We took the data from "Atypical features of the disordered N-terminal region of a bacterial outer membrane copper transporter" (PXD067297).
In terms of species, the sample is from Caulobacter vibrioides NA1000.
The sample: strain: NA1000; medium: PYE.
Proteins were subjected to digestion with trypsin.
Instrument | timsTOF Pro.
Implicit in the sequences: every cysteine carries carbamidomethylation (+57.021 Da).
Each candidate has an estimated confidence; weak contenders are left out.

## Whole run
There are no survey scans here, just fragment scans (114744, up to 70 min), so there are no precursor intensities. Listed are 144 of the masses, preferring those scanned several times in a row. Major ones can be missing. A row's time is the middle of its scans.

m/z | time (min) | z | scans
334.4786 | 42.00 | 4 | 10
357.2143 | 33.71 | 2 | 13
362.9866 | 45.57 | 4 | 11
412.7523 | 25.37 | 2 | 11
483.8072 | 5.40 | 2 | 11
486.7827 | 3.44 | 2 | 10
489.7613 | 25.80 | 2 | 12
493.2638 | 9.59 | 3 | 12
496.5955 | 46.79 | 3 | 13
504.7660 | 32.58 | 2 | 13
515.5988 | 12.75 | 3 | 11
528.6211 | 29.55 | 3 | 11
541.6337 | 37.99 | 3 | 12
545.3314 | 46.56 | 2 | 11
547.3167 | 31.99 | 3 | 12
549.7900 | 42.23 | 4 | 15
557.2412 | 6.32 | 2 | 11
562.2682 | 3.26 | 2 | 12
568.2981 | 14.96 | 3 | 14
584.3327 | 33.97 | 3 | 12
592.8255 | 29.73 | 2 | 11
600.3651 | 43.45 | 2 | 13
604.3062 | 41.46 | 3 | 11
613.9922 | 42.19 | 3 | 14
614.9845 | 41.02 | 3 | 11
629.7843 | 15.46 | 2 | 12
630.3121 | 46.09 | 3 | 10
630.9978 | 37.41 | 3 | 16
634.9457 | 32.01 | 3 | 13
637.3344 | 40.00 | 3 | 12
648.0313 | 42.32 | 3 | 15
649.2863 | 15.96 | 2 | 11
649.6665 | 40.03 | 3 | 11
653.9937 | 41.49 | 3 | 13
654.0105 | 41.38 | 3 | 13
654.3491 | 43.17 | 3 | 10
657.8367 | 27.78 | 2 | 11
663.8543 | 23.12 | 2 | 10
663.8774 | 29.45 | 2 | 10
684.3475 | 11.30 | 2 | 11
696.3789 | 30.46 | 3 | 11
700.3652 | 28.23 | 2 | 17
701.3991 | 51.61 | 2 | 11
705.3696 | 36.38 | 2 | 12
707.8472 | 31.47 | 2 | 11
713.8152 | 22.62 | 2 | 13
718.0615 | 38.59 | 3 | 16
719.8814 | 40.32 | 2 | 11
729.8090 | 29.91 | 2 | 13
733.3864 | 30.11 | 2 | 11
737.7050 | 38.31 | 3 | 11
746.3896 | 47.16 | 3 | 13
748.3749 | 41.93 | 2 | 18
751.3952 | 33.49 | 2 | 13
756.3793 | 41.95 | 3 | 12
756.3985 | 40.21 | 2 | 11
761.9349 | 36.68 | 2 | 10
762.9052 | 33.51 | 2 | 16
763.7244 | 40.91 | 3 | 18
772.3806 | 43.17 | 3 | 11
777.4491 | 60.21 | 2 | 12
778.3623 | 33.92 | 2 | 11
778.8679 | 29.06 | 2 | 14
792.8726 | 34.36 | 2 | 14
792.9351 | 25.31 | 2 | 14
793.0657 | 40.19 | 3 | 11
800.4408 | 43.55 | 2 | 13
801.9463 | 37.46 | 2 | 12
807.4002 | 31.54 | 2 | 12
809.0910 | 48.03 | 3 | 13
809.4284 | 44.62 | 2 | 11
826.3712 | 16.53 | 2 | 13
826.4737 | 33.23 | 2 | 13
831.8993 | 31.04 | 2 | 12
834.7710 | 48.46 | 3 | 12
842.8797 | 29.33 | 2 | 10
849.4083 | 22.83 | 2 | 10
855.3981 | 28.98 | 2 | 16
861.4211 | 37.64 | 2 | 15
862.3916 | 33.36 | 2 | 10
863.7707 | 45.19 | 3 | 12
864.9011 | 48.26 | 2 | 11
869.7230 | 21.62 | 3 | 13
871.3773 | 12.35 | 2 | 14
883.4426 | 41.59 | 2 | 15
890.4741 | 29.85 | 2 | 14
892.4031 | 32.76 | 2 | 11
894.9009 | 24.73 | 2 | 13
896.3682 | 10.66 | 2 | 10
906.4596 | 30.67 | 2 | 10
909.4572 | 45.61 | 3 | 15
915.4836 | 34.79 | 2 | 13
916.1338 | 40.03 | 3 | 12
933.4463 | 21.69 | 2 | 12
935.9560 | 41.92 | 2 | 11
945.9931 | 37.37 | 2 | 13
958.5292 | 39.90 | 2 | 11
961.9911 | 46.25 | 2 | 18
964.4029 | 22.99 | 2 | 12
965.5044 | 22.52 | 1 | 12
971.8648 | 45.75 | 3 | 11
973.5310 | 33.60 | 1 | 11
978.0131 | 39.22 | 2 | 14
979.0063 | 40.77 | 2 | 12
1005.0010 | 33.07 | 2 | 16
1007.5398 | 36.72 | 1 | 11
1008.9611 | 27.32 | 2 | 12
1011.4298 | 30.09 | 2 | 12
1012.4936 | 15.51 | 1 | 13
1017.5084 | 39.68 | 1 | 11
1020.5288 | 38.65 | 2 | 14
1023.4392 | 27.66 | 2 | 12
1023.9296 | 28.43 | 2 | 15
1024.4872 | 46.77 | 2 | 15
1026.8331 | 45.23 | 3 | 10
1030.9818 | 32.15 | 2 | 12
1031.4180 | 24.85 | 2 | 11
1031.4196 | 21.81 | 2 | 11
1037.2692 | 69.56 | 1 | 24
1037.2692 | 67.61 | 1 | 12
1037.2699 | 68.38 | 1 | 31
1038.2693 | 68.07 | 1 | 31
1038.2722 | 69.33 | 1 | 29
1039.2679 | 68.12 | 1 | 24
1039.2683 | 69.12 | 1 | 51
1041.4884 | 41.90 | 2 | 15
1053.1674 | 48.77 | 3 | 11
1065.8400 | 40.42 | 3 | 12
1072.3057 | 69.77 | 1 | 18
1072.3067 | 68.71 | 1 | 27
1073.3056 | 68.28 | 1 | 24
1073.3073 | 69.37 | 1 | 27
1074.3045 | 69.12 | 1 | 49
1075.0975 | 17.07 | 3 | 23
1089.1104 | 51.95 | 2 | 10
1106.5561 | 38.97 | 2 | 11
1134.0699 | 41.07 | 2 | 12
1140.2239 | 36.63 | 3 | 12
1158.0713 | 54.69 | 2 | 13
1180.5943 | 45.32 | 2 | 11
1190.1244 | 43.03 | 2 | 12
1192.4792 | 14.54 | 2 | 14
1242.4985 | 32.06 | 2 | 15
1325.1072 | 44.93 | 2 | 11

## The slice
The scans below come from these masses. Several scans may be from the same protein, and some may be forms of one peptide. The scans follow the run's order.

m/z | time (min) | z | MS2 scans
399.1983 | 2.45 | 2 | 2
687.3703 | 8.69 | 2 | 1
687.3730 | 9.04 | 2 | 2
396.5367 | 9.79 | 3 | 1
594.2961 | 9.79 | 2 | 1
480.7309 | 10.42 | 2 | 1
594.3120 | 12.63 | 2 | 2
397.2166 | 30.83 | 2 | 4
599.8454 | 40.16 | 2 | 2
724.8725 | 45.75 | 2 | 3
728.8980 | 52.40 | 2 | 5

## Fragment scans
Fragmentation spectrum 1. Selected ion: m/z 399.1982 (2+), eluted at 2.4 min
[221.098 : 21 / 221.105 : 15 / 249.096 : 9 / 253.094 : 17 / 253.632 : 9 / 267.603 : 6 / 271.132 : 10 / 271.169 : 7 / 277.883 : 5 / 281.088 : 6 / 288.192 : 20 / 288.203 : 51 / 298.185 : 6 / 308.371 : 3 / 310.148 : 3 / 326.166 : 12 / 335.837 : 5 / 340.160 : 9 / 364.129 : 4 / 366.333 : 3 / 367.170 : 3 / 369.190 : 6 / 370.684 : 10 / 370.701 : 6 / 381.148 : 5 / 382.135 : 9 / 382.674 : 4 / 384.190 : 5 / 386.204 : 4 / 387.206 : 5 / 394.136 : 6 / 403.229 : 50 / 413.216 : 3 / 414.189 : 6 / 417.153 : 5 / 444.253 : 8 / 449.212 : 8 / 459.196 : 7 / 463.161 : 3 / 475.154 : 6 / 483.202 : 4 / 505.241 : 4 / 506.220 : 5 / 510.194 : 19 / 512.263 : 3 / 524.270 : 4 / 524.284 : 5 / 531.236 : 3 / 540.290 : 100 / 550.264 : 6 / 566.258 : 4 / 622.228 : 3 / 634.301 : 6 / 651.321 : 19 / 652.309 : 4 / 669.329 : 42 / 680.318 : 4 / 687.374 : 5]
First choice: GAEHDIR
Confidence in the match: 99%
Protein: Transcription termination/antitermination protein NusA (nusA, A0A0H3C3M7)
Marked peaks: y2 +IR = 288.20, y3 +D = 403.23, y4 +H = 540.29, y5 +E = 669.33, y6(2+) +A = 370.68, b5 = 510.19, y3-NH3 = 386.20, y5-H2O = 651.32, y5-NH3 = 652.31, y5-H2O(2+) = 326.17, int. HD = 253.09, int. EHD = 382.14

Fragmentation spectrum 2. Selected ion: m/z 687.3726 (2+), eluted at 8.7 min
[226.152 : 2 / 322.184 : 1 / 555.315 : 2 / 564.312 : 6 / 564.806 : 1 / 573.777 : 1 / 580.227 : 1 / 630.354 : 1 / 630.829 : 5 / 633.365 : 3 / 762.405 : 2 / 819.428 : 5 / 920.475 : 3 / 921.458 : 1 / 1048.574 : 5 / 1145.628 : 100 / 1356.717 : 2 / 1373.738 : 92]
First choice: IDPKTGETTQKR
Confidence in the match: 99%
Protein: Transcription termination/antitermination protein NusA (nusA, A0A0H3C3M7)
Marked peaks: y5 = 633.37, y6 +E = 762.41, y7 +G = 819.43, y8 +T = 920.48, y9 +K = 1048.57, y10 +P = 1145.63, y11(2+) +D = 630.83, b5 = 555.32, y10-H2O(2+) = 564.31, y10-NH3(2+) = 564.81, parent = 1373.74, int. PK = 226.15

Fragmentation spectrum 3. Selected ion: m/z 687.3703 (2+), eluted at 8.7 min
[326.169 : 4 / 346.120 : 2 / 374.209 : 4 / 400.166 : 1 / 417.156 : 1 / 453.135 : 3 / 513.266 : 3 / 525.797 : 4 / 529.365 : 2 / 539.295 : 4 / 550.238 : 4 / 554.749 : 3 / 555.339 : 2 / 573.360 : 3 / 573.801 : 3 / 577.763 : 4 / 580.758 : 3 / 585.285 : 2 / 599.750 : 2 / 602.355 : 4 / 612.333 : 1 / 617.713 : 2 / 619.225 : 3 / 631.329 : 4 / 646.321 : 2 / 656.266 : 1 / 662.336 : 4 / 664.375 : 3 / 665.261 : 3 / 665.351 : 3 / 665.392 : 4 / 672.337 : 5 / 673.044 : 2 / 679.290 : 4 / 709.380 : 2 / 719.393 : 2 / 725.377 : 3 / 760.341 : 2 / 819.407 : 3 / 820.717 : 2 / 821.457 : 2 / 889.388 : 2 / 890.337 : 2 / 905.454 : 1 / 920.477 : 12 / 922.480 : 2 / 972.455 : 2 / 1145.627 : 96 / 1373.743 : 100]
First choice: IDPKTGETTQKR
Confidence in the match: 85%
Other possibilities: none of these (15%)
Protein: Transcription termination/antitermination protein NusA (nusA, A0A0H3C3M7)
Marked peaks: y8 = 920.48, y10 +PK = 1145.63, b3 +IDP = 326.17, b6 +KTG = 612.33, parent = 1373.74, int. PKTGE = 513.27

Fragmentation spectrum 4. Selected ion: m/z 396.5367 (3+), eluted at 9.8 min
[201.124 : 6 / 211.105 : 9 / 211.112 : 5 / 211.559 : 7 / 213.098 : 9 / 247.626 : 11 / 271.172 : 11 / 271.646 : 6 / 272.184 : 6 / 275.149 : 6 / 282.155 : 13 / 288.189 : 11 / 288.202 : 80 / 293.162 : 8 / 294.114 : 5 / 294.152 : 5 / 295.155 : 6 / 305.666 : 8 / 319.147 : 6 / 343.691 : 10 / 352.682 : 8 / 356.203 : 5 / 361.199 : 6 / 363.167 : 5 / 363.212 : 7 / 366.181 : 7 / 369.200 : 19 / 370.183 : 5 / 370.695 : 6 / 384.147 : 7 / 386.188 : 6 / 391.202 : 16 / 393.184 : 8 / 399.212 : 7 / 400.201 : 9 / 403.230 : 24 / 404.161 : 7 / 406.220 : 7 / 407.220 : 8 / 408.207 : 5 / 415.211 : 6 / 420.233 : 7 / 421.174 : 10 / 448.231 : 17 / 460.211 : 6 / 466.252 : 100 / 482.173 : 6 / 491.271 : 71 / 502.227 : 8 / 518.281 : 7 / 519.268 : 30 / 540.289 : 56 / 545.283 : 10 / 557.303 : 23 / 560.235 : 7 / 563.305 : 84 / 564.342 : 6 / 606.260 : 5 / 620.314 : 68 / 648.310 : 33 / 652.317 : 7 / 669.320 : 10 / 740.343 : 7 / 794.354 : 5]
Against scan 1, this peptide measures about 390.21 Da heavier. Shared peaks include that scan's y2, y3, y4 and y5.
First choice: ARYGAEHDIR
Confidence in the match: 99%
Protein: Transcription termination/antitermination protein NusA (nusA, A0A0H3C3M7)
Marked peaks: y2 +IR = 288.20, y3 +D = 403.23, y4 +H = 540.29, y5 +E = 669.32, y6(2+) +A = 370.70, b3 +ARY = 391.20, b4 +G = 448.23, b5 +A = 519.27, b6 +E = 648.31, b7(2+) +H = 393.18, y2-NH3 = 271.17, y5-NH3 = 652.32, a3 = 363.21, a4 = 420.23, a5 = 491.27, a6 = 620.31, int. YGAE = 421.17

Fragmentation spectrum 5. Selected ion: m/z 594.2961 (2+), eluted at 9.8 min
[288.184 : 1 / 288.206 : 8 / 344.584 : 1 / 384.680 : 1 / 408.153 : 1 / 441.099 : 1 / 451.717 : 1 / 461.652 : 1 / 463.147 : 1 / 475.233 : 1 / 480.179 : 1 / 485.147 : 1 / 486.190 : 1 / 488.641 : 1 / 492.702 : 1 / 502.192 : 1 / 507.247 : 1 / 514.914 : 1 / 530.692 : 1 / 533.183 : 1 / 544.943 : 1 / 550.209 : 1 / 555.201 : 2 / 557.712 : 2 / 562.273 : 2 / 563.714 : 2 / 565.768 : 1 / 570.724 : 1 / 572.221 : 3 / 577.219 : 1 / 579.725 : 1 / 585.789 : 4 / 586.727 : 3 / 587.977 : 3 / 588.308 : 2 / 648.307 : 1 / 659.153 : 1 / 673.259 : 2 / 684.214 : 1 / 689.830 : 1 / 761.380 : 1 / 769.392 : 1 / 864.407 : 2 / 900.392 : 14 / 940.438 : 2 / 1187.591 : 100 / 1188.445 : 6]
First choice: ARYGAEHDIR
Confidence in the match: 85%
Other possibilities: none of these (15%)
Protein: Transcription termination/antitermination protein NusA (nusA, A0A0H3C3M7)
Marked peaks: y2 +IR = 288.21, b6 = 648.31, b8 +HD = 900.39, b9(2+) +I = 507.25, b7-NH3(2+) = 384.68, parent-NH3(2+) = 585.79, parent = 1187.59

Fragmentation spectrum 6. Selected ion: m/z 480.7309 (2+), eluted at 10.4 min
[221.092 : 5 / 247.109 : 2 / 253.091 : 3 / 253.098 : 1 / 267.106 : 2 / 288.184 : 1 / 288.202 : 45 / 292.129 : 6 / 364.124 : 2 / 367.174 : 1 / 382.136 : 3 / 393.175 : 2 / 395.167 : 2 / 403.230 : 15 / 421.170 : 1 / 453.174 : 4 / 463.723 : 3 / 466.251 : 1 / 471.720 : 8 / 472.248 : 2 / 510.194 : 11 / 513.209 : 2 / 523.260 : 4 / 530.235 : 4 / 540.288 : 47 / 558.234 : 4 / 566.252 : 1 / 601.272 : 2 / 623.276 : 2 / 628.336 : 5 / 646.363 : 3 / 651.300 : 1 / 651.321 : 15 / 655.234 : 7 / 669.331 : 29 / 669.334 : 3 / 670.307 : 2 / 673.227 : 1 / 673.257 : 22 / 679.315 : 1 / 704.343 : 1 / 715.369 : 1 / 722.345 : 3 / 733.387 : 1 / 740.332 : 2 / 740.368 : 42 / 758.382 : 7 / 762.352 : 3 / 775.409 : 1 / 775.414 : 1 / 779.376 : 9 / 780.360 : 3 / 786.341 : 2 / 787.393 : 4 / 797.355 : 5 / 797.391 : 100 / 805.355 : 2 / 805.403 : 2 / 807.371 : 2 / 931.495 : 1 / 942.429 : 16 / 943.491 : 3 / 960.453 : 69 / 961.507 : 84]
Relative to scan 1, this peptide measures about 163.07 Da heavier. Shared peaks include that scan's y2, y3, y4 and y5. Shifted by that mass: scan 1's b5 to 673.26 (b6 here).
First choice: YGAEHDIR
Confidence in the match: 99%
Protein: Transcription termination/antitermination protein NusA (nusA, A0A0H3C3M7)
Marked peaks: y2 +IR = 288.20, y3 +D = 403.23, y4 +H = 540.29, y5 +E = 669.33, y6 +A = 740.37, y7 +G = 797.39, b2 +YG = 221.09, b3 +A = 292.13, b4 +E = 421.17, b5 +H = 558.23, b6 +D = 673.26, b7 +I = 786.34, y4-NH3 = 523.26, y5-H2O = 651.32, y7-H2O = 779.38, y7-NH3 = 780.36, a4 = 393.18, a5 = 530.24, parent-H2O(2+) = 471.72, parent = 960.45, int. HD = 253.09, int. EHD-H2O = 364.12, int. EHD = 382.14, int. GAEH = 395.17, int. AEHD = 453.17

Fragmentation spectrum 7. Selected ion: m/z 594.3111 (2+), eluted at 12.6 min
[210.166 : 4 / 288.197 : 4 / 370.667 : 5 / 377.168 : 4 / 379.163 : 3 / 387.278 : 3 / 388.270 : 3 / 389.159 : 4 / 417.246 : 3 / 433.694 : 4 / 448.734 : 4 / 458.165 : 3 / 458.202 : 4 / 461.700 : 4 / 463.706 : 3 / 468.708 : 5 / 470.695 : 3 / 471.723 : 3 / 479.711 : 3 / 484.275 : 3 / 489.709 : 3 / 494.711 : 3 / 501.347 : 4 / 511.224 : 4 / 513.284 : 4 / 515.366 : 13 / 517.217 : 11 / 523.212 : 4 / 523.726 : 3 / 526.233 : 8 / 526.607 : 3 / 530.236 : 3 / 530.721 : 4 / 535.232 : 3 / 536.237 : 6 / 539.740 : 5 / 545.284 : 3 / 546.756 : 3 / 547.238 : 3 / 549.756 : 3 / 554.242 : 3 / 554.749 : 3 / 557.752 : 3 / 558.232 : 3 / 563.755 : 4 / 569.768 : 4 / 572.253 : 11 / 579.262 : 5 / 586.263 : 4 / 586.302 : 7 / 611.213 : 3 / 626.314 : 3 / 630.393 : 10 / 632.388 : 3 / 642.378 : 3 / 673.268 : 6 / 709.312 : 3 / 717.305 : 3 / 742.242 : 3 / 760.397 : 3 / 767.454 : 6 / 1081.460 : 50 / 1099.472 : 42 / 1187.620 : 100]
Against scan 6, this peptide measures about 227.16 Da heavier. Recurring here: scan 6's b5 and b6. Shifted by that mass: scan 6's y2 to 515.37 (y4 here), y3 to 630.39 (y5 here), y4 to 767.45 (y6 here).
First choice: YGAEHDIRVK
Confidence in the match: 90%
Protein: Transcription termination/antitermination protein NusA (nusA, A0A0H3C3M7)
Marked peaks: y4 = 515.37, y5 +D = 630.39, y6 +H = 767.45, y8(2+) +AE = 484.28, b5 = 558.23, b6 +D = 673.27, b8(2+) +IR = 471.72, a5 = 530.24, parent = 1187.62

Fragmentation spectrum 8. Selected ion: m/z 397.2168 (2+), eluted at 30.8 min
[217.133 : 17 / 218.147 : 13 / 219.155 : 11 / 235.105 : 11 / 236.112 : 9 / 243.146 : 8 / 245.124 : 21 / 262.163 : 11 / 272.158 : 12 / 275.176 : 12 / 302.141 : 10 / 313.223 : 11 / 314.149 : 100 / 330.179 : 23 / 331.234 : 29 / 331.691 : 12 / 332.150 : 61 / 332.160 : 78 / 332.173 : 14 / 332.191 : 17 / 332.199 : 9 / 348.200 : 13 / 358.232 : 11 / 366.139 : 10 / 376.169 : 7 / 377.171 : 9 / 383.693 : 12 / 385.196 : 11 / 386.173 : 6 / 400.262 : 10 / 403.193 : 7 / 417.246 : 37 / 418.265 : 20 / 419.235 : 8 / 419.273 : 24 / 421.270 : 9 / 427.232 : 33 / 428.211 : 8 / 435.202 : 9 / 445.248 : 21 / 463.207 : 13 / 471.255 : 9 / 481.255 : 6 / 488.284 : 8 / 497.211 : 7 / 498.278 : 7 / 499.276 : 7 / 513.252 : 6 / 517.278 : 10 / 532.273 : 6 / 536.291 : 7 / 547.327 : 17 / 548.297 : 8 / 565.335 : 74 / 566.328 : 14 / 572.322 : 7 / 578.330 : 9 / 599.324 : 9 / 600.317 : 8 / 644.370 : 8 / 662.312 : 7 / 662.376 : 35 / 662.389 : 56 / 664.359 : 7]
First choice: MPFSIAK
Confidence in the match: 98%
Protein: Transcription termination/antitermination protein NusA (nusA, A0A0H3C3M7)
Marked peaks: y2 +AK = 218.15, y3 +I = 331.23, y4 +S = 418.27, y5 +F = 565.34, y6 +P = 662.39, y6(2+) = 331.69, b3 +MPF = 376.17, b4 +S = 463.21, y3-H2O = 313.22, y4-H2O = 400.26, y5-H2O = 547.33, y6-H2O = 644.37, int. SIA = 272.16, int. PFS-H2O = 314.15, int. PFS = 332.16, int. PFSI = 445.25

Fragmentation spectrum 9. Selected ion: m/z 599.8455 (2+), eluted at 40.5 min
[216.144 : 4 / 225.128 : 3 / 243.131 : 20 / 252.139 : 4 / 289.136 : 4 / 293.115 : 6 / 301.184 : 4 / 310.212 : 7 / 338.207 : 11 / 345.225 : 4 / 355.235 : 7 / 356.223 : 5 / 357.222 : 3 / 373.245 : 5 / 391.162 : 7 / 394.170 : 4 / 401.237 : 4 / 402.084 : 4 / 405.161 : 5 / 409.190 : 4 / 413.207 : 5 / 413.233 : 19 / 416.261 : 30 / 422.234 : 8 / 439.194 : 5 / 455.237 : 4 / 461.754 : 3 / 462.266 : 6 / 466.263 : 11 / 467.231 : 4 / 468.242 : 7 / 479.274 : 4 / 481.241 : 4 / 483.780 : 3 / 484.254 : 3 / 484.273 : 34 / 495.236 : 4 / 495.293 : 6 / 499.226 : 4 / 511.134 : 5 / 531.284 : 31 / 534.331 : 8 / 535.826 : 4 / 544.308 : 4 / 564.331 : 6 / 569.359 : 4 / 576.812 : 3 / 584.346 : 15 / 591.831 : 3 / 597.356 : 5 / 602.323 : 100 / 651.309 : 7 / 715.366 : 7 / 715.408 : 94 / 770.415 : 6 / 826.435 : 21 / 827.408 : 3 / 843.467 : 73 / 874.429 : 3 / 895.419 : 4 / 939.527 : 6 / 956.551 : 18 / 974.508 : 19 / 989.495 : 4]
First choice: ELLQIADAVAR
Confidence in the match: 99%
Protein: Transcription termination/antitermination protein NusA (nusA, A0A0H3C3M7)
Marked peaks: y3 +VAR = 345.23, y4 +A = 416.26, y5 +D = 531.28, y6 +A = 602.32, y7 +I = 715.41, y8 +Q = 843.47, y8(2+) = 422.23, y9 +L = 956.55, b2 +EL = 243.13, b3 +L = 356.22, b4 +Q = 484.27, b5 +I = 597.36, y8-NH3 = 826.44, y8-H2O(2+) = 413.23, y9-NH3 = 939.53, b3-H2O = 338.21, b4-H2O = 466.26, int. LLQ = 355.24

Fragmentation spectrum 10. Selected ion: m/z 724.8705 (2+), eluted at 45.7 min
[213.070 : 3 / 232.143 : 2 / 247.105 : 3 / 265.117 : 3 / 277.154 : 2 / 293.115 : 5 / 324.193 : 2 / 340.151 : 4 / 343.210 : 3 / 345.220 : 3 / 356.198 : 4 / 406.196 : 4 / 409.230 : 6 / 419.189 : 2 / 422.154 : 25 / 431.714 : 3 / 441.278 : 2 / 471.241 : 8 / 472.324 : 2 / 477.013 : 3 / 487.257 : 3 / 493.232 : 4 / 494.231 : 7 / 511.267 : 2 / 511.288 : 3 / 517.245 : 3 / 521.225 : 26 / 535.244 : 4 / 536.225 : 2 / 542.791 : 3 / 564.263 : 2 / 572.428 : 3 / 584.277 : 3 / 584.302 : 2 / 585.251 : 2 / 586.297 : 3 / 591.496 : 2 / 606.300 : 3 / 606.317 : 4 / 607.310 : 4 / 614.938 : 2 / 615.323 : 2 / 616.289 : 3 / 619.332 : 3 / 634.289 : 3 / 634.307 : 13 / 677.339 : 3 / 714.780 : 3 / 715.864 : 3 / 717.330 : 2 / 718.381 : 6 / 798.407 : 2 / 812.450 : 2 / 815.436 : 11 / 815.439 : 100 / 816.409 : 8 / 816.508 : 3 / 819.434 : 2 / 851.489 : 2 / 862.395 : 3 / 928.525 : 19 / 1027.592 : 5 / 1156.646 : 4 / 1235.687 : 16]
First choice: YEEVLPPFEIGR
Confidence in the match: 99%
Protein: Transcription termination/antitermination protein NusA (nusA, A0A0H3C3M7)
Marked peaks: y2 +GR = 232.14, y3 +I = 345.22, y6 +PFE = 718.38, y7 +P = 815.44, y8 +L = 928.53, y9 +V = 1027.59, y10 +E = 1156.65, b2 +YE = 293.12, b3 +E = 422.15, b4 +V = 521.23, b5 +L = 634.31, y7-NH3 = 798.41, b5-H2O = 616.29, a2 = 265.12, a4 = 493.23, parent-H2O(2+) = 715.86, int. EEVL = 471.24, int. PFEI = 487.26

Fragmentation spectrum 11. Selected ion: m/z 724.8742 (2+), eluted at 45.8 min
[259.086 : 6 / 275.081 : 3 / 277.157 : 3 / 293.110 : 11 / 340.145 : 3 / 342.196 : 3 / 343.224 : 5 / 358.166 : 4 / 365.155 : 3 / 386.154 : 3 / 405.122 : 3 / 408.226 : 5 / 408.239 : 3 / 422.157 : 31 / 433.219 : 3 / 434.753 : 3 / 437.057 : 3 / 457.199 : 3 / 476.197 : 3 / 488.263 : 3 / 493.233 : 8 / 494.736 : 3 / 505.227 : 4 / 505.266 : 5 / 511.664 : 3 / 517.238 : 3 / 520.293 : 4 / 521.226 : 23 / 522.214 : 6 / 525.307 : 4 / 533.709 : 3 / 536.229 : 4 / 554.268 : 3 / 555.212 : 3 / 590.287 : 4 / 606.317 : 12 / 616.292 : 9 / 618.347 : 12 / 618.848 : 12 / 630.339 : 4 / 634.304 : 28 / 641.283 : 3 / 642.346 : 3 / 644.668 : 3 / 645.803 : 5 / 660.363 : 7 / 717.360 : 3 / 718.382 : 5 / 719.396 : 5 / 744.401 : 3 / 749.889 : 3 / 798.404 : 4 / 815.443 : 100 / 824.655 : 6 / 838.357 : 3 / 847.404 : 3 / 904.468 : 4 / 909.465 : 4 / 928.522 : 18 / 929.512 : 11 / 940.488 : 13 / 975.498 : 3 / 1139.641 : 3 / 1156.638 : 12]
Same precursor as scan 10 and at about the same time. The peaks in common include scan 10's b2, b3, b4, b5, y6, y7, y8 and y10.
First choice: YEEVLPPFEIGR
Confidence in the match: 99%
Protein: Transcription termination/antitermination protein NusA (nusA, A0A0H3C3M7)
Marked peaks: y6 = 718.38, y7 +P = 815.44, y7(2+) = 408.23, y8 +L = 928.52, y10 +EV = 1156.64, b2 +YE = 293.11, b3 +E = 422.16, b4 +V = 521.23, b5 +L = 634.30, b8 +PPF = 975.50, y7-NH3 = 798.40, b5-H2O = 616.29, a4 = 493.23, a5 = 606.32

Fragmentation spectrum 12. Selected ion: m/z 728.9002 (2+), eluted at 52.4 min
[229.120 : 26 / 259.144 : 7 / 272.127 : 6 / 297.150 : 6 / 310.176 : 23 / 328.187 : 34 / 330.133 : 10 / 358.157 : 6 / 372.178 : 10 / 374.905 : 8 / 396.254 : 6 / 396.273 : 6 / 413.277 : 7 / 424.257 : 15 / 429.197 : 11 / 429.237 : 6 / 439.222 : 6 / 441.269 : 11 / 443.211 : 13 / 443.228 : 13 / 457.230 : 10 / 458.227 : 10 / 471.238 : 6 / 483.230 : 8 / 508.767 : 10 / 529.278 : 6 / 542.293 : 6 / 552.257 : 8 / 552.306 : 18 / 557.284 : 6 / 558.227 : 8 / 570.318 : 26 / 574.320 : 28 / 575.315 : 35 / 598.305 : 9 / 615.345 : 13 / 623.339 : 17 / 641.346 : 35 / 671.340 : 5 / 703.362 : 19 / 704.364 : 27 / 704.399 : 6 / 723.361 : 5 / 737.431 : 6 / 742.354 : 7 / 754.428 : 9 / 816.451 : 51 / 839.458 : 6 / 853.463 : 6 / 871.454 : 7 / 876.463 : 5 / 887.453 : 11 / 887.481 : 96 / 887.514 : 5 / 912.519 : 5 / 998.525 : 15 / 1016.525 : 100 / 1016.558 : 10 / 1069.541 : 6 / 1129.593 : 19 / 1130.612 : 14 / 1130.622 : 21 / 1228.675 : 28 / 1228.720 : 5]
First choice: EVVIEAIEDALQK
Confidence in the match: 99%
Protein: Transcription termination/antitermination protein NusA (nusA, A0A0H3C3M7)
Marked peaks: y5 = 574.32, y6 +E = 703.36, y7 +I = 816.45, y8 +A = 887.48, y9 +E = 1016.53, y9(2+) = 508.77, y11 +VI = 1228.68, b2 +EV = 229.12, b3 +V = 328.19, b4 +I = 441.27, b5 +E = 570.32, b6 +A = 641.35, b7 +I = 754.43, b10 +EDA = 1069.54, y5-NH3 = 557.28, y9-H2O = 998.53, b3-H2O = 310.18, b5-H2O = 552.31, b6-H2O = 623.34, a4 = 413.28, int. AIED = 429.20, int. EAIE = 443.21

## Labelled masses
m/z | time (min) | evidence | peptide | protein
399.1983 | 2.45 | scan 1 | GAEHDIR | nusA
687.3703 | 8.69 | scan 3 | IDPKTGETTQKR | nusA
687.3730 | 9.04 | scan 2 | IDPKTGETTQKR | nusA
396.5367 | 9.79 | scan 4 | ARYGAEHDIR | nusA
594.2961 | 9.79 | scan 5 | ARYGAEHDIR | nusA
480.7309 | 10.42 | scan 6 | YGAEHDIR | nusA
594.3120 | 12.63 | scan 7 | YGAEHDIRVK | nusA
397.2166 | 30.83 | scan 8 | MPFSIAK | nusA
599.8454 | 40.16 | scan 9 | ELLQIADAVAR | nusA
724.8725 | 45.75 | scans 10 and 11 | YEEVLPPFEIGR | nusA
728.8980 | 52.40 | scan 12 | EVVIEAIEDALQK | nusA

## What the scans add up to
- Scans 1, 2, 3, 4, 5, 6, 7, 8, 9, 10, 11 and 12: 9 peptides of Transcription termination/antitermination protein NusA (nusA, A0A0H3C3M7). These scans cover residues 11-21, 28-40, 44-67, 85-91 and 103-114 of its 548 residues.